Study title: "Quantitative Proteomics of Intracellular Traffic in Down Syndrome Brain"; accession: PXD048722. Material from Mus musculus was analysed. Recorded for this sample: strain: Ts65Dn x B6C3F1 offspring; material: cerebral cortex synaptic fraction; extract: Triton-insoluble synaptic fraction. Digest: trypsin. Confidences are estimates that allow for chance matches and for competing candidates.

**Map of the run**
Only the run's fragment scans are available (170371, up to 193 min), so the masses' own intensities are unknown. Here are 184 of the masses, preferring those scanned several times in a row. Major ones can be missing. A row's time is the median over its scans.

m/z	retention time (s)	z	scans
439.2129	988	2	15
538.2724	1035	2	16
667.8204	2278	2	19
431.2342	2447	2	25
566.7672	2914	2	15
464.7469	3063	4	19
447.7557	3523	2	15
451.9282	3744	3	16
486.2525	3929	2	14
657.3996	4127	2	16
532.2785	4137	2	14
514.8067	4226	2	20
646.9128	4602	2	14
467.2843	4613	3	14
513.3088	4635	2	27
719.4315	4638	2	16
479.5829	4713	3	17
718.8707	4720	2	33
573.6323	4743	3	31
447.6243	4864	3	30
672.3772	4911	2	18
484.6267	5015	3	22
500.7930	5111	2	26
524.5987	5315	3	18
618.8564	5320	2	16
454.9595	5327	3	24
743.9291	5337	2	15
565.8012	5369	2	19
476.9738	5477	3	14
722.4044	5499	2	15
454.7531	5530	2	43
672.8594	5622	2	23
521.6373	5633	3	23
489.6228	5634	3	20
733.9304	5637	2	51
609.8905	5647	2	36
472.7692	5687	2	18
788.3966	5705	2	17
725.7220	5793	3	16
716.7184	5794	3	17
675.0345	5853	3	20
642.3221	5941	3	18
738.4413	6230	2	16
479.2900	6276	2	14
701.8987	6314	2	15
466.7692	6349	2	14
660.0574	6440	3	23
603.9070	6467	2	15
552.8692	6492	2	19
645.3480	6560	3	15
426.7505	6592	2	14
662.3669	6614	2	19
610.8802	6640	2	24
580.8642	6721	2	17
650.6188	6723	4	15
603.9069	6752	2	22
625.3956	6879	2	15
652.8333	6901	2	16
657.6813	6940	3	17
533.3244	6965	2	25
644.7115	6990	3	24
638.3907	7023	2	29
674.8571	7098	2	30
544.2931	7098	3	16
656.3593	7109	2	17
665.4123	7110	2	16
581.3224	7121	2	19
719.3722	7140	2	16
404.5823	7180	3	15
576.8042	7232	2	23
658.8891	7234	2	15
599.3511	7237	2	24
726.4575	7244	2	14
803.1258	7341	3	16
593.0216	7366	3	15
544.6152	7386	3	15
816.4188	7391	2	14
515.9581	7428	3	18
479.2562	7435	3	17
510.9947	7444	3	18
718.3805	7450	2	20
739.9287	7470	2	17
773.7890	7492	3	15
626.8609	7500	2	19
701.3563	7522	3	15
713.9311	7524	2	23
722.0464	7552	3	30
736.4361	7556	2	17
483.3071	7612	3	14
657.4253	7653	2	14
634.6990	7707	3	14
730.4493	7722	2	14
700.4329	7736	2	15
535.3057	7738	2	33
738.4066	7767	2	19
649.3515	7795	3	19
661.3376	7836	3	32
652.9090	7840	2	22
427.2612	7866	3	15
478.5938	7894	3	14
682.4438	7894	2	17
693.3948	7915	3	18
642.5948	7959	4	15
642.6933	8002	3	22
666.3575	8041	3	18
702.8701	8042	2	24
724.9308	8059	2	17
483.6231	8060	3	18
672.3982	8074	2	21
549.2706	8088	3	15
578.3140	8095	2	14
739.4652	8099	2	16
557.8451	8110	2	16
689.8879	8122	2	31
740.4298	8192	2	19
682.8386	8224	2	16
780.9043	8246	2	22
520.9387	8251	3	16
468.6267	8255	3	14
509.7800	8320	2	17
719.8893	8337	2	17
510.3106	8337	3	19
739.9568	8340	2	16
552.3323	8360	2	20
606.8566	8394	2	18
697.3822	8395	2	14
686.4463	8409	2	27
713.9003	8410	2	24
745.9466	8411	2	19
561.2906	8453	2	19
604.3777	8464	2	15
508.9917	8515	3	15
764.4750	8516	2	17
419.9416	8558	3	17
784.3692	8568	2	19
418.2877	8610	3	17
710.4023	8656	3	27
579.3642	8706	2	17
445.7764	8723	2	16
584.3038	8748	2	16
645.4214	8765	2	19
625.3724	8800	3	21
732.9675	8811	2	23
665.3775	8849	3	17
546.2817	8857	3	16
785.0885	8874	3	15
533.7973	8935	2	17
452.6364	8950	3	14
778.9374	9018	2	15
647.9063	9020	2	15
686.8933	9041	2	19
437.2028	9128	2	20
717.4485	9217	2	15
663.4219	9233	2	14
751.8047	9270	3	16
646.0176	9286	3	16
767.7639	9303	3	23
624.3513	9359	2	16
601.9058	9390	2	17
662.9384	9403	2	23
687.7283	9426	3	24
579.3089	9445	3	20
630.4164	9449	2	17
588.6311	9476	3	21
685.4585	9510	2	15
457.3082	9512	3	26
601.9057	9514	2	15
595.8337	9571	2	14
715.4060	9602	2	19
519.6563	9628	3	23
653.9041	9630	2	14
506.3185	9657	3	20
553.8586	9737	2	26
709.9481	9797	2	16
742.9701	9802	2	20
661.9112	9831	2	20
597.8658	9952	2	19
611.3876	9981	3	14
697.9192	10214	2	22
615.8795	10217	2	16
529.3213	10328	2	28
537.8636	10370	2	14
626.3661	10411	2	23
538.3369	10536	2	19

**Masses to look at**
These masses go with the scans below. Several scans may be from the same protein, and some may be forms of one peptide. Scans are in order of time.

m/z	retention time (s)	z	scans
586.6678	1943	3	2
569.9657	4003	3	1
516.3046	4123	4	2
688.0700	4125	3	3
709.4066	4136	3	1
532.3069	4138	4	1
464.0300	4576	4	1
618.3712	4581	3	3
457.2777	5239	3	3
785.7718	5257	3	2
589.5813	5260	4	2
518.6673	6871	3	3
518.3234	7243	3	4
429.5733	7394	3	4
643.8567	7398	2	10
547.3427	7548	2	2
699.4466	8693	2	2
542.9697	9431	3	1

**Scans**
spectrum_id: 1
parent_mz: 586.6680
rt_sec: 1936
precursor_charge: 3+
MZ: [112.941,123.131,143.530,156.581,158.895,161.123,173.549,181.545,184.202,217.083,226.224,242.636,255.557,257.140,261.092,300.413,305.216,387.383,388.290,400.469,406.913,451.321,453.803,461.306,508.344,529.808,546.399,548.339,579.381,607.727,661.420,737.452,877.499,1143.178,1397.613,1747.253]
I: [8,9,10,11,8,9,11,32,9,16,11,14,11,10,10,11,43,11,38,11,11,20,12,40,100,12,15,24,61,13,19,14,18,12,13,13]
Possible identities:
1. LK(+304.21)DSEGSGTAGK(+304.21) (prob. 0.99)
Peak labels: y2+ at 508.344, y3+ at 579.381, whole tag at 305.216, y1+ at 451.321, b3+ at 661.420, b5+ at 877.499, b2+ at 546.399, y5+ at 737.452

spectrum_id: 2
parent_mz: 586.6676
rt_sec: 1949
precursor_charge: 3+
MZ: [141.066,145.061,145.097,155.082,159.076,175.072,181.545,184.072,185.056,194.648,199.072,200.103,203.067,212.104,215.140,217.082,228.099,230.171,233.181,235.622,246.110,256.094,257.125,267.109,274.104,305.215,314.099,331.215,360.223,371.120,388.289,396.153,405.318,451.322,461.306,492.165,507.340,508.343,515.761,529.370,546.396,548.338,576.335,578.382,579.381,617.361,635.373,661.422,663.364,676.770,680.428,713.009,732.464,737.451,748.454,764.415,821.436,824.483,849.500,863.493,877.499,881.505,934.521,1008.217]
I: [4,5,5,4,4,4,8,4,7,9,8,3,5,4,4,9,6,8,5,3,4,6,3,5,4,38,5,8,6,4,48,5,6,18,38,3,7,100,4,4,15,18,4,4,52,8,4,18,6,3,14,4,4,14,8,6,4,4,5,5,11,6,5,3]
Same precursor as scan 1 and at about the same time. Recurring here: that scan's b2+, b3+, b5+, y1+, y2+, y3+ and y5+.
Possible identities:
1. LK(+304.21)DSEGSGTAGK(+304.21) (prob. 0.99)
Peak labels: y2+ at 508.343, y3+ at 579.381, whole tag at 305.215, b3+ at 661.422, y1+ at 451.322, K(+304.21)D internal at 548.338, b2+ at 546.396, y5+ at 737.451, y4+ at 680.428, b5+ at 877.499, SE internal at 217.082, b4+ at 748.454, b3++ at 331.215, SE-H2O internal at 199.072, K(+304.21)DS-H2O internal at 617.361, DS-H2O internal at 185.056, y7+ at 881.505, SGT-H2O internal at 228.099, SEG-H2O internal at 256.094, K(+304.21)DSE internal at 764.415, y5-H2O++ at 360.223, b6+ at 934.521, y7-H2O+ at 863.493, DS internal at 203.067, GS internal at 145.061, a5+ at 849.500, DS-CO internal at 175.072, y6+ at 824.483, K(+304.21)DS internal at 635.373, SEG internal at 274.104, b2-NH3+ at 529.370, SGT internal at 246.110, GT-H2O internal at 141.066, GT internal at 159.076

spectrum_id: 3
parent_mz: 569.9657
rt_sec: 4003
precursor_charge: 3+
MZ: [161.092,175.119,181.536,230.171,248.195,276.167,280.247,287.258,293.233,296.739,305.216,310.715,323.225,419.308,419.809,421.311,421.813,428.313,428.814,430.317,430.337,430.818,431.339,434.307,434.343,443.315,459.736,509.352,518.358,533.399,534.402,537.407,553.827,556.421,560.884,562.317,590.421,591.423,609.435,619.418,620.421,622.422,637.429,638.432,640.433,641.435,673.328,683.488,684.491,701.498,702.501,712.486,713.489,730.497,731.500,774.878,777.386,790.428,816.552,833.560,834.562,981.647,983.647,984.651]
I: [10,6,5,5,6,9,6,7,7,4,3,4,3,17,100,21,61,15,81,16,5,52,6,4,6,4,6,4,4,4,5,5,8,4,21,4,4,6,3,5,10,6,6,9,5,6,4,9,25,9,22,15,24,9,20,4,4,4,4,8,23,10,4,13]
Possible identities:
1. (+304.21)-EQLDEVERETR (prob. 0.90)
Peak labels: y2+ at 276.167, y7++ at 459.736, y1+ at 175.119, y5-NH3+ at 673.328, b4+ at 790.428, b2+ at 562.317, whole tag at 305.216

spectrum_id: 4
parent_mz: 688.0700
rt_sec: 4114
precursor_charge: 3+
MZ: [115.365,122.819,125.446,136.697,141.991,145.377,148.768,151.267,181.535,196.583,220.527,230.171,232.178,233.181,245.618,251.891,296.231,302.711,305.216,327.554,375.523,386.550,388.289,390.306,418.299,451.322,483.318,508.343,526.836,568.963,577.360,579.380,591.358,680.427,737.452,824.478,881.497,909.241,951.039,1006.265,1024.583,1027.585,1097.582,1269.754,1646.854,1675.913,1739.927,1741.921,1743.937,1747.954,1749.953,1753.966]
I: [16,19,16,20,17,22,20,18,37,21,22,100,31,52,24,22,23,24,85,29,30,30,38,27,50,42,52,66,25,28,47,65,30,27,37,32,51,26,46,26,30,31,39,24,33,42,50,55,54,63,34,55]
Against scan 1, the neutral mass is about 304.21 Da heavier. Shared peaks include scan 1's y1+, y2+, y3+ and y5+.
Possible identities:
1. (+304.21)-LK(+304.21)DSEGSGTAGK(+304.21) (prob. 0.99)
Peak labels: whole tag at 305.216, y2+ at 508.343, y3+ at 579.380, b3++ at 483.318, y7+ at 881.497, b1+ at 418.299, y1+ at 451.322, y9+ at 1097.582, y5+ at 737.452, y6+ at 824.478, b5++ at 591.358, a1+ at 390.306, y4+ at 680.427, b4++ at 526.836

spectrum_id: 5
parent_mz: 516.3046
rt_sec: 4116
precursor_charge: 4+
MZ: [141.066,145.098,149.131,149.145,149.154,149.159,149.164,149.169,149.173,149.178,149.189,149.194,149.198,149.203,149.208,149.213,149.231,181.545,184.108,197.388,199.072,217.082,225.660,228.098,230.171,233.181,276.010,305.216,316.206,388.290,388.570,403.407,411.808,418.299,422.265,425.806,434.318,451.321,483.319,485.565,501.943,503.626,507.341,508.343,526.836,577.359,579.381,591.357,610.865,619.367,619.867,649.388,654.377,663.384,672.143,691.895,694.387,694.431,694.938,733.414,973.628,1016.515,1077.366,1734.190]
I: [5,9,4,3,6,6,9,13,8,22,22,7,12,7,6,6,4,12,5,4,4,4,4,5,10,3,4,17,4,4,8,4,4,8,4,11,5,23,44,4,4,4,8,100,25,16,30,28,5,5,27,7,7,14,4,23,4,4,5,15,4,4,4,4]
Same neutral mass as scan 4, in a different charge state and at about the same time. The peaks in common include scan 4's b1+, b3++, b4++, b5++, y1+, y2+ and y3+.
Possible identities:
1. (+304.21)-LK(+304.21)DSEGSGTAGK(+304.21) (prob. 0.99)
Peak labels: y2+ at 508.343, b3++ at 483.319, y3+ at 579.381, b5++ at 591.357, b6++ at 619.867, b4++ at 526.836, b8++ at 691.895, y1+ at 451.321, whole tag at 305.216, b9-H2O++ at 733.414, b7++ at 663.384, b2++ at 425.806, b1+ at 418.299, b7-H2O++ at 654.377, b6-H2O++ at 610.865, SE-H2O internal at 199.072, SE internal at 217.082

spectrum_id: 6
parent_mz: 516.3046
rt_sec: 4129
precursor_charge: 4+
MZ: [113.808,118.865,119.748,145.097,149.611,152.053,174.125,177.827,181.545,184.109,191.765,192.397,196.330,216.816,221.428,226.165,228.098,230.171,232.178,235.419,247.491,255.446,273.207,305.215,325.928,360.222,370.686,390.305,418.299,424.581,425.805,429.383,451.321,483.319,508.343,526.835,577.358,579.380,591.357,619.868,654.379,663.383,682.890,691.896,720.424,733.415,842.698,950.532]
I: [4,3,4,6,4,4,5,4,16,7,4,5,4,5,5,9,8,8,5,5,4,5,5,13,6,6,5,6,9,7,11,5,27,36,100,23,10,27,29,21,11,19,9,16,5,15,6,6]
Same precursor as scan 5 and at about the same time. The peaks in common include that scan's b4++, b5++, b6++, b7++, b8++, y1+, y2+ and y3+.
Possible identities:
1. (+304.21)-LK(+304.21)DSEGSGTAGK(+304.21) (prob. 0.99)
Peak labels: y2+ at 508.343, b3++ at 483.319, b5++ at 591.357, y1+ at 451.321, y3+ at 579.380, b4++ at 526.835, b6++ at 619.868, b7++ at 663.383, b8++ at 691.896, b9-H2O++ at 733.415, whole tag at 305.215, b2++ at 425.805, b7-H2O++ at 654.379, b8-H2O++ at 682.890, b1+ at 418.299, y1++ at 226.165, y5-H2O++ at 360.222, a1+ at 390.305, y5-NH3+ at 720.424

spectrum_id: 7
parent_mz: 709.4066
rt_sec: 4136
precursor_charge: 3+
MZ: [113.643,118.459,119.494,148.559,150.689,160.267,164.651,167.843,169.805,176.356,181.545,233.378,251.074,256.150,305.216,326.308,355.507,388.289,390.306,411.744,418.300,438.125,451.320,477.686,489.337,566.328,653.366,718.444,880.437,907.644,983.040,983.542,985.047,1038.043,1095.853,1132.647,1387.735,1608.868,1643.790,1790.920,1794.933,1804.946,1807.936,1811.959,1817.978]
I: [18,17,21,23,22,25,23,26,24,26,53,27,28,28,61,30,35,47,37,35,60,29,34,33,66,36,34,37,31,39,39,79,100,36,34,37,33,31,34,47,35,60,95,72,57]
Possible identities:
1. (+304.21)-LATQRQEIESTNK(+304.21) (prob. 0.90)
Peak labels: b2+ at 489.337, whole tag at 305.216, b1+ at 418.300, a1+ at 390.306, b4+ at 718.444, b7++ at 566.328, y1+ at 451.320

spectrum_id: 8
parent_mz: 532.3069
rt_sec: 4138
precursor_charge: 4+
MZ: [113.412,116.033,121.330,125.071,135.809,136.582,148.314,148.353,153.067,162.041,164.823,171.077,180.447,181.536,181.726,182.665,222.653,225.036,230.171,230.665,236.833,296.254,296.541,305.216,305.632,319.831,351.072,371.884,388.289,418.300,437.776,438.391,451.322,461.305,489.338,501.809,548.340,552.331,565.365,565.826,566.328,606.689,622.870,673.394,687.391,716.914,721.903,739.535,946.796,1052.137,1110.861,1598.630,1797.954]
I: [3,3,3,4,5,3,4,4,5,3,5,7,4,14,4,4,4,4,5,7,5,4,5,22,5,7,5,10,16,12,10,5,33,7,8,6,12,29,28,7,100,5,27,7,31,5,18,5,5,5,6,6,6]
The same neutral mass as scan 7, at another charge and at about the same time. Recurring here: that scan's b1+, b2+, b7++ and y1+.
Possible identities:
1. (+304.21)-LATQRQEIESTNK(+304.21) (prob. 0.99)
Peak labels: b7++ at 566.328, y1+ at 451.322, b9++ at 687.391, y2+ at 565.365, b8++ at 622.870, whole tag at 305.216, b10-H2O++ at 721.903, b1+ at 418.300, y2-NH3+ at 548.340, b5++ at 437.776, b2+ at 489.338, b6++ at 501.809

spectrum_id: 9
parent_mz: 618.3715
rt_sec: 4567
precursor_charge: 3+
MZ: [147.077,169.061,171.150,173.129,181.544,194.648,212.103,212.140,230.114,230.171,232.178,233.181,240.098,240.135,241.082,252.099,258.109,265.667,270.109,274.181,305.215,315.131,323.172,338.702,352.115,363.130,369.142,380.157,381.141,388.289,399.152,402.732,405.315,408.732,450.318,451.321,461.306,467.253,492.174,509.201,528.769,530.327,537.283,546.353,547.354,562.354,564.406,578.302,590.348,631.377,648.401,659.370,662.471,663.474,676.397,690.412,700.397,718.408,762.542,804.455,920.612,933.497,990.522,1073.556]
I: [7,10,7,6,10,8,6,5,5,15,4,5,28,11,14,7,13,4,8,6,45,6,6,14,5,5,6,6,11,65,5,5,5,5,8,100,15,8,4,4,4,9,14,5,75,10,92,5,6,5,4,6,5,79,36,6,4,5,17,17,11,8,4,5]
Possible identities:
1. NK(+304.21)EQEGTVVLK(+304.21) (prob. 0.99)
Peak labels: y1+ at 451.321, y2+ at 564.406, y3+ at 663.474, b2+ at 547.354, whole tag at 305.215, b3+ at 676.397, EQ-H2O internal at 240.098, y4+ at 762.542, b4+ at 804.455, b7-H2O++ at 537.283, b3++ at 338.702, EQ internal at 258.109, y6+ at 920.612, K(+304.21)E internal at 562.354, b2-NH3+ at 530.327, b5++ at 467.253, b5+ at 933.497, QEG internal at 315.131, b2++ at 274.181, b3-NH3+ at 659.370, K(+304.21)EQ internal at 690.412, EQ-CO internal at 230.114, b4++ at 402.732, b7-H2O+ at 1073.556, a3+ at 648.401, b6+ at 990.522, b2-NH3++ at 265.667

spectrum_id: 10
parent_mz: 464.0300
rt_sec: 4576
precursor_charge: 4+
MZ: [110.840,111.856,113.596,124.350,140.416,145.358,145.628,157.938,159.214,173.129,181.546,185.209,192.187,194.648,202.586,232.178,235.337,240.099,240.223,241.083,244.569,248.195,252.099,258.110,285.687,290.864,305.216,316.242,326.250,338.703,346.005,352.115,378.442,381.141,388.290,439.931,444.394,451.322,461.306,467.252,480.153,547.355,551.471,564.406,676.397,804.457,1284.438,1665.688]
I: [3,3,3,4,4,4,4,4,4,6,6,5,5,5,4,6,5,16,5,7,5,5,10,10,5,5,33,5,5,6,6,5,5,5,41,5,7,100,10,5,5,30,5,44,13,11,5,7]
Same neutral mass as scan 9, in a different charge state and at about the same time. The peaks in common include scan 9's b2+, b3+, b3++, b4+, b5++, y1+ and y2+.
Possible identities:
1. NK(+304.21)EQEGTVVLK(+304.21) (prob. 0.99)
Peak labels: y1+ at 451.322, y2+ at 564.406, whole tag at 305.216, b2+ at 547.355, EQ-H2O internal at 240.099, b3+ at 676.397, b4+ at 804.457, EQ internal at 258.110, b3++ at 338.703, b5++ at 467.252

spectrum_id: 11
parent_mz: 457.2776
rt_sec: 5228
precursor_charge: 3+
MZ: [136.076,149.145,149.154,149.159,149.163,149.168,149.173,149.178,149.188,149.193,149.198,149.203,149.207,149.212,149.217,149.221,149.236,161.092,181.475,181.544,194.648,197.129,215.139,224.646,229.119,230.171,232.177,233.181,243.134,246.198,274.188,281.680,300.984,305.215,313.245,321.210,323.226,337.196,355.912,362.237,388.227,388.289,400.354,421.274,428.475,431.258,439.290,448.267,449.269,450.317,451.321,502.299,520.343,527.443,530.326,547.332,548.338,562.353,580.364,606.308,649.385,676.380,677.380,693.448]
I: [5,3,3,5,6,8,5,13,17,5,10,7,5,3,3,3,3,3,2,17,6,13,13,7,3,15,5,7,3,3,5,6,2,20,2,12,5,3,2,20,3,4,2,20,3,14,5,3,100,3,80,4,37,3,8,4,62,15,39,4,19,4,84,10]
Possible identities:
1. (+304.21)-GSVELEK(+304.21) (prob. 0.95)
Peak labels: b2+ at 449.269, b4+ at 677.380, y1+ at 451.321, b3+ at 548.338, y2+ at 580.364, a3+ at 520.343, b1+ at 362.237, a2+ at 421.274, whole tag at 305.215, a4+ at 649.385, y2-H2O+ at 562.353, b2-H2O+ at 431.258, EL-CO internal at 215.139, y3+ at 693.448, b3-H2O+ at 530.326, y2-H2O++ at 281.680, EL internal at 243.134, VE internal at 229.119

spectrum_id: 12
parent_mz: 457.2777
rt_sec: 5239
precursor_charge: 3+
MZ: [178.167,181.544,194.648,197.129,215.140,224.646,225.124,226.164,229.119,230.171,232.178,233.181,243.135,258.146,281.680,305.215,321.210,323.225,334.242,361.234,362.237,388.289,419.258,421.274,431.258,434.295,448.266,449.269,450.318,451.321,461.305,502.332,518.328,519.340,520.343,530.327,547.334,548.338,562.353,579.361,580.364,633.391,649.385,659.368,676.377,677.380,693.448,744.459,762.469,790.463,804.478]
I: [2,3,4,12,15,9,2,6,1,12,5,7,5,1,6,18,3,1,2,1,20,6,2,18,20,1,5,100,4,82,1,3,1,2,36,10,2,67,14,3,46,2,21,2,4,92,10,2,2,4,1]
The same precursor as scan 11 and at about the same time. Shared peaks include scan 11's b1+, b2+, b3+, b4+, y1+, y2+ and y3+.
Possible identities:
1. (+304.21)-GSVELEK(+304.21) (prob. 0.99)
Peak labels: b2+ at 449.269, b4+ at 677.380, y1+ at 451.321, b3+ at 548.338, y2+ at 580.364, a3+ at 520.343, a4+ at 649.385, b1+ at 362.237, b2-H2O+ at 431.258, a2+ at 421.274, whole tag at 305.215, EL-CO internal at 215.140, y2-H2O+ at 562.353, b3-H2O+ at 530.327, y3+ at 693.448, y1++ at 226.164, y2-H2O++ at 281.680, EL internal at 243.135, b5+ at 790.463, a5+ at 762.469, EL-H2O internal at 225.124, b4-H2O+ at 659.368, a1+ at 334.242, VE internal at 229.119, y4-H2O+ at 804.478, y1-NH3+ at 434.295

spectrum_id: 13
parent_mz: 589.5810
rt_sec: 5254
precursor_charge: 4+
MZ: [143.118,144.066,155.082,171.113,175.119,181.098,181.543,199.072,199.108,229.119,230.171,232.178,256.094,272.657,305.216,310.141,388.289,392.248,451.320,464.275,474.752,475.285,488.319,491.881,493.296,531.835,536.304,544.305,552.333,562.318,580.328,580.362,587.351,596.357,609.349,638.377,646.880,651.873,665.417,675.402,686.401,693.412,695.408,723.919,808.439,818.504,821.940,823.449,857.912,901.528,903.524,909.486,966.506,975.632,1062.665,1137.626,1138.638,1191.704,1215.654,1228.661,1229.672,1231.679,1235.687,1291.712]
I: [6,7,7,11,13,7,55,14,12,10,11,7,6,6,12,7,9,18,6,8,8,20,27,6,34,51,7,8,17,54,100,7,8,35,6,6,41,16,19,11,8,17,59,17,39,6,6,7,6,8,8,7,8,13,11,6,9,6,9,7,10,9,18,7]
Possible identities:
1. (+304.21)-STSIDTGPTESPASLK(+304.21)R (prob. 0.99)
Peak labels: b3+ at 580.328, y10++ at 695.408, b3-H2O+ at 562.318, y7++ at 531.835, y9++ at 646.880, b5+ at 808.439, y8++ at 596.357, b2+ at 493.296, y6++ at 488.319, b2-H2O+ at 475.285, a4+ at 665.417, b1+ at 392.248, a3+ at 552.333, b4+ at 693.412, y11++ at 723.919, y6+ at 975.632, y1+ at 175.119, whole tag at 305.216, PT internal at 199.108, PT-CO internal at 171.113, b4-H2O+ at 675.402, y7+ at 1062.665, ID internal at 229.119, y8-H2O++ at 587.351, y10-H2O++ at 686.401, b7+ at 966.506, PT-H2O internal at 181.098, b6+ at 909.486, y13-NH3++ at 823.449, GP internal at 155.082, y8+ at 1191.704

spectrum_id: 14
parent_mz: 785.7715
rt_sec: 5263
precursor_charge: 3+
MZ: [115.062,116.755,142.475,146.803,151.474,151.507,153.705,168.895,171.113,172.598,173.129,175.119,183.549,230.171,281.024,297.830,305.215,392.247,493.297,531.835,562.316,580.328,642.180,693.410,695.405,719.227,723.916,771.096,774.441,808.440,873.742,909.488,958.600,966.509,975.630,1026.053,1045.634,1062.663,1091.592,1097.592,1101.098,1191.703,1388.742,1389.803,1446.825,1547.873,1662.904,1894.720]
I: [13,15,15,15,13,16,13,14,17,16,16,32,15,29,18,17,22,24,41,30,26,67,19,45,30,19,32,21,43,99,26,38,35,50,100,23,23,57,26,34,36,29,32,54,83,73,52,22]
The same neutral mass as scan 13, at another charge and at about the same time. The peaks in common include that scan's b7+, y1+, y6+, y7+, y7++, y8+, y10++ and y11++.
Possible identities:
1. (+304.21)-STSIDTGPTESPASLK(+304.21)R (prob. 0.99)
Peak labels: y6+ at 975.630, b5+ at 808.440, y11+ at 1446.825, y12+ at 1547.873, b3+ at 580.328, y7+ at 1062.663, y10+ at 1389.803, y13+ at 1662.904, b7+ at 966.509, b4+ at 693.410, y12++ at 774.441, b2+ at 493.297, b6+ at 909.488, y6-NH3+ at 958.600, y1+ at 175.119, y11++ at 723.916, y7++ at 531.835, y10++ at 695.405, y8+ at 1191.703, b3-H2O+ at 562.316, b1+ at 392.247, y7-NH3+ at 1045.634, whole tag at 305.215

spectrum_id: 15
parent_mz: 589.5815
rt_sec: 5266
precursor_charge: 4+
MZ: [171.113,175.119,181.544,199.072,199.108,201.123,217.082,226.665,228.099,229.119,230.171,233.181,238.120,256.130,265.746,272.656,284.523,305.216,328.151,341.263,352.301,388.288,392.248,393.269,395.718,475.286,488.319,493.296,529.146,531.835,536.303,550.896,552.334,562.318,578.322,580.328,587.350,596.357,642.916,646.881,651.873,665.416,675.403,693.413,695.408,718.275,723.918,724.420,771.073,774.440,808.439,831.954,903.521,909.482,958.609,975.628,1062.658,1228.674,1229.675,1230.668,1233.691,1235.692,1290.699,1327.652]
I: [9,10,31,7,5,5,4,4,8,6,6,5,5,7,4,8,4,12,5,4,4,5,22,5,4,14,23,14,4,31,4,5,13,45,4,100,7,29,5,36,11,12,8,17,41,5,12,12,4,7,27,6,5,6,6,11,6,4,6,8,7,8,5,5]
Same precursor as scan 13 and at about the same time. Recurring here: scan 13's y6+, y6++, y7+, y7++, y8++, y9++, y10++ and y11++.
Possible identities:
1. (+304.21)-STSIDTGPTESPASLK(+304.21)R (prob. 0.99)
Peak labels: b3+ at 580.328, b3-H2O+ at 562.318, y10++ at 695.408, y9++ at 646.881, y7++ at 531.835, y8++ at 596.357, b5+ at 808.439, y6++ at 488.319, b1+ at 392.248, b4+ at 693.413, b2-H2O+ at 475.286, b2+ at 493.296, a3+ at 552.334, y11++ 13C at 724.420, whole tag at 305.216, a4+ at 665.416, y11++ at 723.918, y6+ at 975.628, y1+ at 175.119, PT-CO internal at 171.113, b4-H2O+ at 675.403, y12++ at 774.440, y8-H2O++ at 587.350, DT-H2O internal at 199.072, TGP internal at 256.130, b6+ at 909.482, y13++ at 831.954, ID internal at 229.119, y7+ at 1062.658, y6-NH3+ at 958.609, PTE internal at 328.151, PT internal at 199.108, SI internal at 201.123, TGP-H2O internal at 238.120, DT internal at 217.082

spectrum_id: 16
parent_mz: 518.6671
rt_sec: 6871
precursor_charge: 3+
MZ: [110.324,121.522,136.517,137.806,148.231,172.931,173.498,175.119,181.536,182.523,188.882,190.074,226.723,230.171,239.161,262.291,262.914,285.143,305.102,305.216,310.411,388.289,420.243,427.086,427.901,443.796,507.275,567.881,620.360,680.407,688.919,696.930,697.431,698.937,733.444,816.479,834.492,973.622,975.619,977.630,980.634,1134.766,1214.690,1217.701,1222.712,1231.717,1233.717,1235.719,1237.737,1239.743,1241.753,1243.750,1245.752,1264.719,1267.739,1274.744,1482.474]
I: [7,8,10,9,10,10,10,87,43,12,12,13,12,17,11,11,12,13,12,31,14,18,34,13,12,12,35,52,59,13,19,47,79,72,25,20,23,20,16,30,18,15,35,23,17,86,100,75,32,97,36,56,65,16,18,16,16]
Possible identities:
1. (+304.21)-DSLLTLK(+304.21)R (prob. 0.98)
Peak labels: y1+ at 175.119, b3+ at 620.360, y7++ at 567.881, b2+ at 507.275, b1+ at 420.243, whole tag at 305.216, b4+ at 733.444, b5+ at 834.492, b5-H2O+ at 816.479, y7+ at 1134.766

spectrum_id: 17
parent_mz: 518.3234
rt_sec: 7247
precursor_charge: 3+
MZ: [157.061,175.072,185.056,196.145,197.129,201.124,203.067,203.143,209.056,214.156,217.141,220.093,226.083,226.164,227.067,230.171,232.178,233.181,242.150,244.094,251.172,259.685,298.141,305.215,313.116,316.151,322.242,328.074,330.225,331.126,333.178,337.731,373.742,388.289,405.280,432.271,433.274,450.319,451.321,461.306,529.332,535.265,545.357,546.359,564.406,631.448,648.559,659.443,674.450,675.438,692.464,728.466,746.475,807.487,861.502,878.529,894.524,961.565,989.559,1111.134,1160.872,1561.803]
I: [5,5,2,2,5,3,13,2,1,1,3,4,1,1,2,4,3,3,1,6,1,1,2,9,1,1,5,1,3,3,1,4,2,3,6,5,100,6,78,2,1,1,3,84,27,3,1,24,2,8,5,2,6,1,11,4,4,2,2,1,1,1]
Possible identities:
1. (+304.21)-QILSDQLK(+304.21) (prob. 0.99)
Peak labels: b1+ at 433.274, b2+ at 546.359, y1+ at 451.321, y2+ at 564.406, b3+ at 659.443, SD internal at 203.067, b5+ at 861.502, whole tag at 305.215, y3-NH3+ at 675.438, a1+ at 405.280, b4+ at 746.475, DQ internal at 244.094, SD-CO internal at 175.072, y3+ at 692.464, y5+ at 894.524, a3+ at 631.448, SDQ internal at 331.126, LS internal at 201.124, b6+ at 989.559, b4-H2O+ at 728.466, a6+ at 961.565, y3-H2O+ at 674.450, LSD-H2O internal at 298.141, SD-H2O internal at 185.056, y1++ at 226.164, b2-NH3+ at 529.332, y4+ at 807.487, LSD internal at 316.151, QL internal at 242.150, SDQ-H2O internal at 313.116, QL-CO internal at 214.156

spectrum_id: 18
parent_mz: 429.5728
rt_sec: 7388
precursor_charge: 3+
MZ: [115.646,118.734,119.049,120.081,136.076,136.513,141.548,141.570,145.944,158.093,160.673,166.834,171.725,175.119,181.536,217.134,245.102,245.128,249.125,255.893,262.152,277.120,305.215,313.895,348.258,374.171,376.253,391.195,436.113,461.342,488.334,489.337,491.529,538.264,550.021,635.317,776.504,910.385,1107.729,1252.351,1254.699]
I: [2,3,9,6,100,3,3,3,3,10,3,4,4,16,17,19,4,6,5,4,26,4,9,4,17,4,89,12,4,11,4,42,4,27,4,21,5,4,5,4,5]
Possible identities:
1. (+304.21)-ALYPFESR (prob. 0.99)
Peak labels: Imm-Y at 136.076, b1+ at 376.253, b2+ at 489.337, y4+ at 538.264, y2+ at 262.152, y5+ at 635.317, a1+ at 348.258, y1+ at 175.119, y3+ at 391.195, a2+ at 461.342, y1-NH3+ at 158.093, whole tag at 305.215, y2-NH3+ at 245.128, Imm-F at 120.081, FE-CO internal at 249.125, FE internal at 277.120, y3-NH3+ at 374.171

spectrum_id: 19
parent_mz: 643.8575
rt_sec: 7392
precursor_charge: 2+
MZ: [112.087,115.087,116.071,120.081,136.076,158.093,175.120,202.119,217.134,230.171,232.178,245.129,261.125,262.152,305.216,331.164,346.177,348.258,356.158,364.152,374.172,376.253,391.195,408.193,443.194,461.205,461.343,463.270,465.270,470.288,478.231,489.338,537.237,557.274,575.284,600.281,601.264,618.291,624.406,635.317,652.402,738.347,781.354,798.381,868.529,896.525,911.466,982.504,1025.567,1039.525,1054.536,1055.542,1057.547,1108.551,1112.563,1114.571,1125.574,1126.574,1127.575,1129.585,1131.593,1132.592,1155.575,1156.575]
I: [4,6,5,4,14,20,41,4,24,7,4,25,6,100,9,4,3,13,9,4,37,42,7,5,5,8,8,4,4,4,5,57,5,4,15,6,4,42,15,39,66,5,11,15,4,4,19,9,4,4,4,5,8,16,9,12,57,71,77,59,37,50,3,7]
The same neutral mass as scan 18, in a different charge state and at about the same time. Recurring here: that scan's b1+, b2+, y1+, y2+, y3+ and y5+.
Possible identities:
1. (+304.21)-ALYPFESR (prob. 0.99)
Peak labels: y2+ at 262.152, b3+ at 652.402, b2+ at 489.338, b1+ at 376.253, y5-NH3+ at 618.291, y1+ at 175.120, y5+ at 635.317, y3-NH3+ at 374.172, y2-NH3+ at 245.129, y1-NH3+ at 158.093, y7+ at 911.466, a3+ at 624.406, y6+ at 798.381, Imm-Y at 136.076, a1+ at 348.258, y6-NH3+ at 781.354, whole tag at 305.216, PFES internal at 461.205, a2+ at 461.343, y3+ at 391.195, y4-NH3++ at 261.125, YPF internal at 408.193, YPFE internal at 537.237, Imm-F at 120.081, b5+ at 896.525, b6+ at 1025.567, a5+ at 868.529, FES internal at 364.152, Imm-R-NH3 at 112.087

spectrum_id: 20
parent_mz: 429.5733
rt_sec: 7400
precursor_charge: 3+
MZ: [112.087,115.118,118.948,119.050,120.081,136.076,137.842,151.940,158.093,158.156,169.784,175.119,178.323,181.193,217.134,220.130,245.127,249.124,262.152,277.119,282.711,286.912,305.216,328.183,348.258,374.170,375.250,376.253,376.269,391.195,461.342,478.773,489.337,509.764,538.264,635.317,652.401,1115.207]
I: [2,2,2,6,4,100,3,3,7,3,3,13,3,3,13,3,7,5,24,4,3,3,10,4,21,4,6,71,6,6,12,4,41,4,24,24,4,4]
The same precursor as scan 18 and at about the same time. Recurring here: scan 18's b1+, b2+, y1+, y2+, y3+, y4+ and y5+.
Possible identities:
1. (+304.21)-ALYPFESR (prob. 0.99)
Peak labels: Imm-Y at 136.076, b1+ at 376.253, b2+ at 489.337, y5+ at 635.317, y4+ at 538.264, y2+ at 262.152, a1+ at 348.258, y1+ at 175.119, a2+ at 461.342, whole tag at 305.216, y2-NH3+ at 245.127, y1-NH3+ at 158.093, y3+ at 391.195, FE-CO internal at 249.124, Imm-F at 120.081, FE internal at 277.119, b3+ at 652.401, y3-NH3+ at 374.170, Imm-R-NH3 at 112.087

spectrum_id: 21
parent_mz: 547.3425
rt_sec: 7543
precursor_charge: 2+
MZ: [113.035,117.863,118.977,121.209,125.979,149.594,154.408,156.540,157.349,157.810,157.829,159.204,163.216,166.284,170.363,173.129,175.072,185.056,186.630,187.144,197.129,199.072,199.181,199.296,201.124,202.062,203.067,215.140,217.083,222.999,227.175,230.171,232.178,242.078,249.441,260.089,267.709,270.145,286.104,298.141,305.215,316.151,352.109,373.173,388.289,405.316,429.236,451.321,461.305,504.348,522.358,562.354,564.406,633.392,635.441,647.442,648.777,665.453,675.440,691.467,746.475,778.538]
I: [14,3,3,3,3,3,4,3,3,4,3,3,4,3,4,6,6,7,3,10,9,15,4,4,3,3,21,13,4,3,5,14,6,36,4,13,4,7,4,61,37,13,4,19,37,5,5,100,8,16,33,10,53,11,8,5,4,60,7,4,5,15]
Possible identities:
1. DSLLTLK(+304.21) (prob. 0.98)
Peak labels: y1+ at 451.321, b3-H2O+ at 298.141, y3+ at 665.453, y2+ at 564.406, whole tag at 305.215, b2+ at 203.067, y4+ at 778.538, b3+ at 316.151, LT internal at 215.140, LT-CO internal at 187.144, LT-H2O internal at 197.129, b2-H2O+ at 185.056, a2+ at 175.072, SL-CO internal at 173.129, b4+ at 429.236, LL internal at 227.175, y3-H2O+ at 647.442, LL-CO internal at 199.181, SL internal at 201.124

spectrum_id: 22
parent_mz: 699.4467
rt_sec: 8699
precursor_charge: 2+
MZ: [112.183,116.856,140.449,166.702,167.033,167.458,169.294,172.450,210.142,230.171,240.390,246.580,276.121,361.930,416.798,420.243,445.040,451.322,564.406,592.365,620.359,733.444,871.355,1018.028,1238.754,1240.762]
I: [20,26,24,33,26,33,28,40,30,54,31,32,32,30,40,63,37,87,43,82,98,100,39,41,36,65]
Against scan 21, this peptide measures about 304.21 Da heavier. Shared peaks include that scan's y1+ and y2+. Shifted by that mass: that scan's b3+ to 620.359, b4+ to 733.444.
Possible identities:
1. (+304.21)-DSLLTLK(+304.21) (prob. 0.95)
Peak labels: b4+ at 733.444, b3+ at 620.359, y1+ at 451.322, a3+ at 592.365, b1+ at 420.243, y2+ at 564.406

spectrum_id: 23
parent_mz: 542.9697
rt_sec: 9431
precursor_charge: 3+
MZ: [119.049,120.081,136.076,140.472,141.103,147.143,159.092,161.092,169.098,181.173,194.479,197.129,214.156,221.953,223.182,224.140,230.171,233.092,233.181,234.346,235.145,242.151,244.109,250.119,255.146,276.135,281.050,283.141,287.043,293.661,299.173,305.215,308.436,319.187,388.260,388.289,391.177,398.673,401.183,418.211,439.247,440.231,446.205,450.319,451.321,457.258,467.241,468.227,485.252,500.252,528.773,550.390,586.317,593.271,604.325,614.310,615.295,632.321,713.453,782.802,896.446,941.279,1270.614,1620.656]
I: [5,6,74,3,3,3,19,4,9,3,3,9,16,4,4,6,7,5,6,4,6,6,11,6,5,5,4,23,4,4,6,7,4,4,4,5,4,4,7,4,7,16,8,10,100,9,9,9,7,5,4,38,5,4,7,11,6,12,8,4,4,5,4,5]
Possible identities:
1. QIGWFPANYVK(+304.21) (prob. 0.99)
Peak labels: y1+ at 451.321, Imm-Y at 136.076, y2+ at 550.390, PAN internal at 283.141, Imm-W at 159.092, a2+ at 214.156, b5+ at 632.321, b5-H2O+ at 614.310, GW internal at 244.109, b4-NH3+ at 468.227, PA internal at 169.098, b4-H2O+ at 467.241, a4+ at 457.258, PANY internal at 446.205, y3+ at 713.453, whole tag at 305.215, a5+ at 604.325, b4+ at 485.252, Imm-F at 120.081, b2+ at 242.151, b2-H2O+ at 224.140, b5-NH3+ at 615.295, b3+ at 299.173, GWF internal at 391.177, b8-H2O+ at 896.446, PA-CO internal at 141.103

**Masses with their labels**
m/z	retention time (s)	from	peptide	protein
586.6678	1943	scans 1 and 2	LK(+304.21)DSEGSGTAGK(+304.21)	Itsn1
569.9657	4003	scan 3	(+304.21)-EQLDEVERETR	Itsn1
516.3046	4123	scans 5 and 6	(+304.21)-LK(+304.21)DSEGSGTAGK(+304.21)	Itsn1
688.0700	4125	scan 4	(+304.21)-LK(+304.21)DSEGSGTAGK(+304.21)	Itsn1
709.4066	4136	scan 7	(+304.21)-LATQRQEIESTNK(+304.21)	Itsn1
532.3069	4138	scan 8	(+304.21)-LATQRQEIESTNK(+304.21)	Itsn1
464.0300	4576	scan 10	NK(+304.21)EQEGTVVLK(+304.21)	Itsn1
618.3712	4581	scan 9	NK(+304.21)EQEGTVVLK(+304.21)	Itsn1
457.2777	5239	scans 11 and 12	(+304.21)-GSVELEK(+304.21)	Itsn1
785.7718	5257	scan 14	(+304.21)-STSIDTGPTESPASLK(+304.21)R	Itsn1
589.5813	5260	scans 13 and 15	(+304.21)-STSIDTGPTESPASLK(+304.21)R	Itsn1
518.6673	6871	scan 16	(+304.21)-DSLLTLK(+304.21)R	Itsn1
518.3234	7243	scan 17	(+304.21)-QILSDQLK(+304.21)	Itsn1
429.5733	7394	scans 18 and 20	(+304.21)-ALYPFESR	Itsn1
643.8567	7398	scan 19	(+304.21)-ALYPFESR	Itsn1
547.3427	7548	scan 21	DSLLTLK(+304.21)	Itsn1
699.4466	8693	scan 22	(+304.21)-DSLLTLK(+304.21)	Itsn1
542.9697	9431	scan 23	QIGWFPANYVK(+304.21)	Itsn1

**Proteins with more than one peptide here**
- Scans 1, 2, 3, 4, 5, 6, 7, 8, 9, 10, 11, 12, 13, 14, 15, 16, 17, 18, 19, 20, 21, 22 and 23: 11 peptides of Intersectin-1 (Itsn1, Q9Z0R4). These scans cover residues 360-366, 461-471, 502-514, 545-552, 562-569, 583-593, 745-752, 969-985, 1050-1061 and 1117-1127 of its 1714 residues.